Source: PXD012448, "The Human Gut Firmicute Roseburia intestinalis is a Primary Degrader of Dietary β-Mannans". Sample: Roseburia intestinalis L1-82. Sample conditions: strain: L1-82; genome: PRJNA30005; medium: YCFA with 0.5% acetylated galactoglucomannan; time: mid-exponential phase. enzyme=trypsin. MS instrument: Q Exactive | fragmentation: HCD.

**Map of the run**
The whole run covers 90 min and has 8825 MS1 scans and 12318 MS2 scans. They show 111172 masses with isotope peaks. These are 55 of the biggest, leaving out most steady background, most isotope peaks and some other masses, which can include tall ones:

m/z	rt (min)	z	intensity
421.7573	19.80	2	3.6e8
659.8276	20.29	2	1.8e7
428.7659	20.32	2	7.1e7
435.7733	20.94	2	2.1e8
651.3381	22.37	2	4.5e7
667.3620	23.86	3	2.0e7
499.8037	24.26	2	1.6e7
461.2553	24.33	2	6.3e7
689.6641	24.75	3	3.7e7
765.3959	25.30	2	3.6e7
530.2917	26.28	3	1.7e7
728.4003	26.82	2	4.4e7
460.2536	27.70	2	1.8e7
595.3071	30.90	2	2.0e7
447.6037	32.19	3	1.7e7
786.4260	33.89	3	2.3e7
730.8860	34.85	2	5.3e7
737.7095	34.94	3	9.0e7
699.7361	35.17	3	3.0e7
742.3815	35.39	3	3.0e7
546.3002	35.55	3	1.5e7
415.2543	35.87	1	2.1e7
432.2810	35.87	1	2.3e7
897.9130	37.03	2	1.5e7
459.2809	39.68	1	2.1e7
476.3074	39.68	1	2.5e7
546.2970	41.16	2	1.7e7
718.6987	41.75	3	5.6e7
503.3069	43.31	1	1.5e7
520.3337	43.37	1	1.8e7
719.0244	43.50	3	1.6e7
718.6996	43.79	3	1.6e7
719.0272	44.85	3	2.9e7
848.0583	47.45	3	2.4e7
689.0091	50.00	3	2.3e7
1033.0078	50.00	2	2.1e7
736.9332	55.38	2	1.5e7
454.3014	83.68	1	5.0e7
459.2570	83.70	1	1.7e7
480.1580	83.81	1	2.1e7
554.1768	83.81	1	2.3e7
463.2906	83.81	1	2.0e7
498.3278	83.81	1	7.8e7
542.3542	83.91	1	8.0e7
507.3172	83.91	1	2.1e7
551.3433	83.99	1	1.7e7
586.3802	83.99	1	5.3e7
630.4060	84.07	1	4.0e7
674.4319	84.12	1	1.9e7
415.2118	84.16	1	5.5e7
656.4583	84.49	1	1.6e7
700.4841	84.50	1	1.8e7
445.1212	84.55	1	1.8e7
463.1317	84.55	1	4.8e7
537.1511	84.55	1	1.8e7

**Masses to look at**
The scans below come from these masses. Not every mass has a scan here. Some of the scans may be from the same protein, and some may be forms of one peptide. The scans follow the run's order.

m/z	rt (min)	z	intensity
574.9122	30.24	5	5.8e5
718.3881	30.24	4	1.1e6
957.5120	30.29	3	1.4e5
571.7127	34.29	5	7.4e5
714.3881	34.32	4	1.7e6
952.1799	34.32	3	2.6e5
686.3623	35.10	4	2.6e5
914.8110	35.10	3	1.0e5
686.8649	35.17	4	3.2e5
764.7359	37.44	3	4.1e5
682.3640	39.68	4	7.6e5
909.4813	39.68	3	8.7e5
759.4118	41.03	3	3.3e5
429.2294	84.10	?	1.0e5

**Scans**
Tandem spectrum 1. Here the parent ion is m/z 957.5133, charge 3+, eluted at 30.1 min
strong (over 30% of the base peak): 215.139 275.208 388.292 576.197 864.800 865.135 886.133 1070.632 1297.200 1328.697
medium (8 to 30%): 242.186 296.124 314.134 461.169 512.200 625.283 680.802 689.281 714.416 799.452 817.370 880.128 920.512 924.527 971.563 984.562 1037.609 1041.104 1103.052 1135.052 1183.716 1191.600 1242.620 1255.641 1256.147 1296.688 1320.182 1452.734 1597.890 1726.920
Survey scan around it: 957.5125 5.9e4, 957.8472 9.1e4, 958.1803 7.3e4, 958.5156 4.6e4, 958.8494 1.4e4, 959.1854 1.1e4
Interpreted peaks:
y23+++ 886.133
y3 388.292
internal PSEM[Oxidation]D 576.197
b2 215.139
y23++ 1328.697
y2 275.208
y9 1070.632
y10 1183.716
internal PSEM[Oxidation]DI 689.281
y17++ 984.562
y18++ 1041.104
y6 714.416
internal PSE 314.134
y16++ 920.512
internal PSE-H2O 296.124
y8 971.563
y14 1597.890
internal PSEM[Oxidation] 461.169
y14++ 799.452
y15 1726.920
y23-NH3++ 1320.182
Leading candidate: TLPSEM[Oxidation]DIKLEGDEIIVTRPNDLKK
Reliability: firm

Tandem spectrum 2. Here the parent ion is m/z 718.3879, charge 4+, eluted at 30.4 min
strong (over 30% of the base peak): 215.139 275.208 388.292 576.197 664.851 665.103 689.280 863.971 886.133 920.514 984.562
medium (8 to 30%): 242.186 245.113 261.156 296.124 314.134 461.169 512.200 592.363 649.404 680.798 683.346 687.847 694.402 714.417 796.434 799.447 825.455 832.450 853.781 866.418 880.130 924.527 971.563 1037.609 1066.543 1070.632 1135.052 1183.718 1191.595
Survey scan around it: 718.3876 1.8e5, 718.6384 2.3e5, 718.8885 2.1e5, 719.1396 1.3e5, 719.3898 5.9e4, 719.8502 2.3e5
Same neutral mass as scan 1, at another charge and at about the same time. Recurring here: scan 1's y6, y8, y9, y10, y14++, y16++, y17++ and y23+++.
Interpreted peaks:
y23+++ 886.133
b2 215.139
internal PSEM[Oxidation]D 576.197
y23++++ M+1 665.103
y3 388.292
y23++++ 664.851
y15++ 863.971
y16++ 920.514
y2 275.208
y17++ 984.562
internal PSEM[Oxidation]DI 689.280
y9 1070.632
y14++ 799.447
y22+++ 853.781
internal IK 242.186
y10 1183.718
internal PSE 314.134
y6 714.417
internal PSEM[Oxidation] 461.169
y8 971.563
internal PSE-H2O 296.124
y10++ 592.363
y18+++ 694.402
Leading candidate: TLPSEM[Oxidation]DIKLEGDEIIVTRPNDLKK
Reliability: firm

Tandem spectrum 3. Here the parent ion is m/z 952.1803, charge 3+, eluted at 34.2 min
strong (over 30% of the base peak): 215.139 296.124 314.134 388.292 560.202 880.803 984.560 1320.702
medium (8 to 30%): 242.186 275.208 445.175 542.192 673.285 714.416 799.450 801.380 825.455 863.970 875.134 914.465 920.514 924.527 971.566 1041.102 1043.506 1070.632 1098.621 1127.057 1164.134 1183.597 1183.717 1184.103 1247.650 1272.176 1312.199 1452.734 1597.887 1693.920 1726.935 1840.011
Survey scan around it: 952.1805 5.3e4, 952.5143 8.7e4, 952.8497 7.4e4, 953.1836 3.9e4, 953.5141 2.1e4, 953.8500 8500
Relative to scan 1, the neutral mass is about 16.00 Da lighter. Shared peaks include scan 1's y9, y10, y14, y14++, y15, y16++, y17++ and y18++. Shifted by that mass, divided by the ion's charge: that scan's y23++ to 1320.702, y23+++ to 880.803.
Interpreted peaks:
y23+++ 880.803
internal PSEMD 560.202
y23++ 1320.702
y3 388.292
internal PSE 314.134
y17++ 984.560
b2 215.139
internal PSE-H2O 296.124
y2 275.208
y16++ 920.514
internal PSEMDI 673.285
y9 1070.632
y10 1183.717
y18++ 1041.102
internal PSEM 445.175
y14 1597.887
y15 1726.935
internal IK 242.186
y6 714.416
y8 971.566
y20++ 1164.134
y15++ 863.970
y16 1840.011
y19++ 1098.621
y22++ 1272.176
y14++ 799.450
Leading candidate: TLPSEMDIKLEGDEIIVTRPNDLKK
Reliability: firm

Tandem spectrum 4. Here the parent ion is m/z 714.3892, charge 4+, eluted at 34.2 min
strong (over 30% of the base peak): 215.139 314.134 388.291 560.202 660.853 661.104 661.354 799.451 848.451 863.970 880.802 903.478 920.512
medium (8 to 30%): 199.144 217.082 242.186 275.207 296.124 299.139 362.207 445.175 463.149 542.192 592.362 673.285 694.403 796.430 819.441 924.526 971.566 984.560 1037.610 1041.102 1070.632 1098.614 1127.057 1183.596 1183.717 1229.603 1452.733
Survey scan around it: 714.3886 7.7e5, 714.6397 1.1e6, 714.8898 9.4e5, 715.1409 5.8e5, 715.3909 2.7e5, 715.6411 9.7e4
The same neutral mass as scan 3, at another charge and at about the same time. Shared peaks include that scan's y10, y14++, y15++, y16++, y17++, y18++, y19++ and y23+++.
Interpreted peaks:
y23+++ 880.802
internal PSEMD 560.202
b2 215.139
y23++++ M+1 661.104
y16++ 920.512
y23++++ M+2 661.354
y22+++ 848.451
y23++++ 660.853
b24+++ 903.478
y3 388.291
internal PSE 314.134
y15++ 863.970
y14++ 799.451
y17++ 984.560
internal PSE-H2O 296.124
internal PSEMDI 673.285
y2 275.207
internal IK 242.186
y9 1070.632
y10 1183.717
internal SEMD 463.149
y18+++ 694.403
y18++ 1041.102
y21+++ 819.441
internal SE 217.082
y8 971.566
internal PSEM 445.175
y19++ 1098.614
y10++ 592.362
Leading candidate: TLPSEMDIKLEGDEIIVTRPNDLKK
Reliability: firm

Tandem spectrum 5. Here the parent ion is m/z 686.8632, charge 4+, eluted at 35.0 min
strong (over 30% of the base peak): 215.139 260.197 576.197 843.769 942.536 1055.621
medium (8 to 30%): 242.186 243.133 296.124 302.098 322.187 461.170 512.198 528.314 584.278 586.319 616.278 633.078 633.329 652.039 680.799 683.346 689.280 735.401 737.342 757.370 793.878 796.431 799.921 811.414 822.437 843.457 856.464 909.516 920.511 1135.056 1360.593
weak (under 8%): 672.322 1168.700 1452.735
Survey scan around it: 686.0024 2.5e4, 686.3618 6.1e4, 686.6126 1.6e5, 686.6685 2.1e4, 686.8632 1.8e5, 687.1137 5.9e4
Interpreted peaks:
y2 260.197
b2 215.139
internal PSEM[Oxidation]D 576.197
y8 942.536
y9 1055.621
internal PSEM[Oxidation]DI 689.280
y15++ 856.464
y13++ 735.401
y14++ 799.921
y16++ 920.511
y2-H2O 242.186
y9++ 528.314
internal PSEM[Oxidation] 461.170
y5 586.319
internal LE 243.133
internal EGD 302.098
y10 1168.700
Leading candidate: TLPSEM[Oxidation]DIKLEGDEIIVTRPNDLK isolated at M+2
Reliability: good

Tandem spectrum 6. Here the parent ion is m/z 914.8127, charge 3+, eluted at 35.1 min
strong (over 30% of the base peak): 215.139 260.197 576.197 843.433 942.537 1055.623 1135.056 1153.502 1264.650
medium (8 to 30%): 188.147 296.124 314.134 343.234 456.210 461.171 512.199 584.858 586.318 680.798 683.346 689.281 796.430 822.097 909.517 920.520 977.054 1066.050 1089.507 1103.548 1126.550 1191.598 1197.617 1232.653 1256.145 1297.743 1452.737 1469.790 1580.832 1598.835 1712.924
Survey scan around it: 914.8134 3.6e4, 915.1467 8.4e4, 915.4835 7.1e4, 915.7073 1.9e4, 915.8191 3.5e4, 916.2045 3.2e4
Relative to scan 1, the neutral mass is about 128.10 Da lighter. Recurring here: that scan's b2. Shifted by that mass: scan 1's y3 to 260.197 (y2 here), y6 to 586.318 (y5 here), y9 to 942.537 (y8 here), y10 to 1055.623 (y9 here), y14 to 1469.790 (y13 here).
Interpreted peaks:
y2 260.197
y9 1055.623
y22+++ 843.433
y8 942.537
b2 215.139
internal PSEM[Oxidation]D 576.197
y22++ 1264.650
internal PSEM[Oxidation]DI 689.281
y22-CH4SO++ 1232.653
y5 586.318
y13 1469.790
internal PSE-H2O 296.124
internal PSE 314.134
y17++ 977.054
y14 1598.835
y16++ 920.520
y14-H2O 1580.832
y11 1297.743
y22-NH3++ 1256.145
internal PSEM[Oxidation] 461.171
y10++ 584.858
Leading candidate: TLPSEM[Oxidation]DIKLEGDEIIVTRPNDLK
Reliability: good

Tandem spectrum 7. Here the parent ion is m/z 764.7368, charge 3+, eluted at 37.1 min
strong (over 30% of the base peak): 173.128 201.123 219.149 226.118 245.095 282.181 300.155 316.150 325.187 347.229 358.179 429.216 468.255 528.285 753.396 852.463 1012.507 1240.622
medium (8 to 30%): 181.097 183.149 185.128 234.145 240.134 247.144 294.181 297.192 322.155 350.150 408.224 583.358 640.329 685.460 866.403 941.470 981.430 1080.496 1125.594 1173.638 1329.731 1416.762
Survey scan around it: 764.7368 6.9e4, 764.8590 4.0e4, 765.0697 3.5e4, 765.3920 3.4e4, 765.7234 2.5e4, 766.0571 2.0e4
Interpreted peaks:
b5 528.285
b8 753.396
y3 347.229
y9 1012.507
internal DIA 300.155
b4 429.216
internal TVD 316.150
b3 358.179
y11 1240.622
internal PIA 282.181
internal PAG 226.118
internal VPAG 325.187
b2 245.095
b9 852.463
y5 583.358
b2-CH4SO 181.097
y8 941.470
b3-CH4SO 294.181
y10 1125.594
Leading candidate: M[Oxidation]PIAVPAGVTVDIAENN[Deamidated]HVTVK
Reliability: tentative
Close rivals: M[Oxidation]PIAVPAGVTVDIAEN[Deamidated]NHVTVK (tentative)
The peaks do not settle the modification site.

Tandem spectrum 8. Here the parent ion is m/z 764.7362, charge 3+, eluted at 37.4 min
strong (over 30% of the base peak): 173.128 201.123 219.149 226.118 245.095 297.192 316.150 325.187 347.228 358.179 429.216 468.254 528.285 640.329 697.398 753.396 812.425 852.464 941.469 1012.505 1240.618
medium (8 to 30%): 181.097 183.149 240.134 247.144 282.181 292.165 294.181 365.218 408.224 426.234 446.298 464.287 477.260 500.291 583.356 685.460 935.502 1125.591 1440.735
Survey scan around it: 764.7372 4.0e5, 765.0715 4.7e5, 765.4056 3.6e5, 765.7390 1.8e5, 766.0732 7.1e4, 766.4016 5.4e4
Interpreted peaks:
b5 528.285
y9 1012.505
internal TVD 316.150
b8 753.396
b4 429.216
y7 812.425
internal VT 201.123
y11 1240.618
b3 358.179
y3 347.228
b9 852.464
y8 941.469
y6 697.398
b2 245.095
internal VPAG 325.187
internal VT-CO 173.128
internal PAG 226.118
b3-CH4SO 294.181
internal PIA 282.181
b2-CH4SO 181.097
b5-CH4SO 464.287
b4-CH4SO 365.218
y10 1125.591
b10-H2O 935.502
y5 583.356
a5 500.291
internal PAGVT 426.234
y13 1440.735
y4 446.298
Leading candidate: M[Oxidation]PIAVPAGVTVDIAEN[Deamidated]NHVTVK
Reliability: good
Close rivals: M[Oxidation]PIAVPAGVTVDIAENN[Deamidated]HVTVK (speculative)
The peaks do not settle the modification site.

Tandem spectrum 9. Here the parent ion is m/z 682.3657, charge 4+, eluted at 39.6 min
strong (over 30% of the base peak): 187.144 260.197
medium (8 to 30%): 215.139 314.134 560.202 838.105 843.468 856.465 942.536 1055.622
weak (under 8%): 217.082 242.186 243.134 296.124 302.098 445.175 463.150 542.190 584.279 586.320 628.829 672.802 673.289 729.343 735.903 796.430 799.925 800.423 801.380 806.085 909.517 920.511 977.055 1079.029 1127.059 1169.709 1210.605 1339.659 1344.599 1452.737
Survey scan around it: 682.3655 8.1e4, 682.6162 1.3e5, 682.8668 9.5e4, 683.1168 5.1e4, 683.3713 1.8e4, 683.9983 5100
Relative to scan 6, this peptide measures about 15.98 Da lighter. Shared peaks include that scan's b2, y2, y5, y8, y9, y16++ and y17++. Moved by the same mass, divided by the ion's charge: scan 6's y22+++ to 838.105.
Interpreted peaks:
a2 187.144
y2 260.197
internal PSEMD 560.202
b2 215.139
y8 942.536
y22+++ 838.105
y9 1055.622
internal PSE 314.134
y7 843.468
y15++ 856.465
internal PSE-H2O 296.124
y16++ 920.511
internal PSEMDI 673.289
y2-H2O 242.186
y14++ M+1 800.423
internal SE 217.082
y17++ 977.055
y22++++ 628.829
internal PSEM 445.175
y5 586.320
y14++ 799.925
internal SEMD 463.150
internal EGD 302.098
internal LE 243.134
Leading candidate: TLPSEMDIKLEGDEIIVTRPNDLK
Reliability: good

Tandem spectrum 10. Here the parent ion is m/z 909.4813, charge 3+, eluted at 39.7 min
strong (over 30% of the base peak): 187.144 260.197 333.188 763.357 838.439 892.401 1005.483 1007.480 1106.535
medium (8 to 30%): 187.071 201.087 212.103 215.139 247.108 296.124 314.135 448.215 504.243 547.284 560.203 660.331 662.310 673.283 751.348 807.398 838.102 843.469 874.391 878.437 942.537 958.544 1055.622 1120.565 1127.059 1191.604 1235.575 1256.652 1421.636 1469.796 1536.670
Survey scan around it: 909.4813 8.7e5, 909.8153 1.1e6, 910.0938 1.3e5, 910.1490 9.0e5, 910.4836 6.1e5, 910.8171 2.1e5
The same neutral mass as scan 9, in a different charge state and at about the same time. The peaks in common include scan 9's b2, y2, y7, y8, y9 and y22+++.
Interpreted peaks:
a2 187.144
y2 260.197
y22+++ M+1 838.439
internal PSEMD 560.203
y22++ 1256.652
b2 215.139
y8 942.537
y9 1055.622
internal PSE 314.135
y22+++ 838.102
y7 843.469
internal PSE-H2O 296.124
y13 1469.796
internal PSEMDI 673.283
Leading candidate: TLPSEMDIKLEGDEIIVTRPNDLK
Reliability: good

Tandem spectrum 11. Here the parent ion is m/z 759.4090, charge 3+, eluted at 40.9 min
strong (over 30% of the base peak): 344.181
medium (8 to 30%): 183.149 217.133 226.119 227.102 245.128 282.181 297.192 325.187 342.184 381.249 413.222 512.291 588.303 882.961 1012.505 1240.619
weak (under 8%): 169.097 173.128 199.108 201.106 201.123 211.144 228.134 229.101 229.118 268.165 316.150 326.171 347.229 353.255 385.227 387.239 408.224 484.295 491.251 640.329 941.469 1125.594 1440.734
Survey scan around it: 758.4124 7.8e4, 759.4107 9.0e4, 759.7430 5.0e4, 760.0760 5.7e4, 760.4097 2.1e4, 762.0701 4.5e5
Interpreted peaks:
internal PIA 282.181
b4 413.222
b3 342.184
internal VPAG 325.187
internal PIAV 381.249
internal PAG 226.119
b5 512.291
y9 1012.505
y11 1240.619
y17++ 882.961
internal AVP 268.165
y13 1440.734
internal AGV 228.134
a5 484.295
y8 941.469
y3 347.229
internal TVD 316.150
y10 1125.594
a2 201.106
a4 385.227
b2 229.101
Leading candidate: MPIAVPAGVTVDIAEN[Deamidated]NHVTVK
Reliability: tentative
Close rivals: MPIAVPAGVTVDIAENN[Deamidated]HVTVK (tentative)
The peaks do not settle the modification site.

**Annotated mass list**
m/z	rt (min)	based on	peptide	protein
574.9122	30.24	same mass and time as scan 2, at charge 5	TLPSEM[Oxidation]DIKLEGDEIIVTRPNDLKK	rplF
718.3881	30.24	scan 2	TLPSEM[Oxidation]DIKLEGDEIIVTRPNDLKK	rplF
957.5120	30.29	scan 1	TLPSEM[Oxidation]DIKLEGDEIIVTRPNDLKK	rplF
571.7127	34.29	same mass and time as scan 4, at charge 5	TLPSEMDIKLEGDEIIVTRPNDLKK	rplF
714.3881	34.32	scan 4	TLPSEMDIKLEGDEIIVTRPNDLKK	rplF
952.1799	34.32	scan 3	TLPSEMDIKLEGDEIIVTRPNDLKK	rplF
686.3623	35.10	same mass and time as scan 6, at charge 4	TLPSEM[Oxidation]DIKLEGDEIIVTRPNDLK	rplF
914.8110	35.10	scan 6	TLPSEM[Oxidation]DIKLEGDEIIVTRPNDLK	rplF
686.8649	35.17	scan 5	TLPSEM[Oxidation]DIKLEGDEIIVTRPNDLK isolated at M+2	rplF
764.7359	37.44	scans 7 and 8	M[Oxidation]PIAVPAGVTVDIAEN[Deamidated]NHVTVK (site uncertain)	rplF
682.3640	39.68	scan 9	TLPSEMDIKLEGDEIIVTRPNDLK	rplF
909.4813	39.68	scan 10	TLPSEMDIKLEGDEIIVTRPNDLK	rplF
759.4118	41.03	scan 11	MPIAVPAGVTVDIAEN[Deamidated]NHVTVK (site uncertain)	rplF
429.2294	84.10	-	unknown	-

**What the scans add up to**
- Scans 1, 2, 3, 4, 5, 6, 7, 8, 9, 10 and 11: 3 peptides of Large ribosomal subunit protein uL6 (rplF, A0AAQ2UDQ9). These scans cover residues 7-28 and 37-61 of its 179 residues.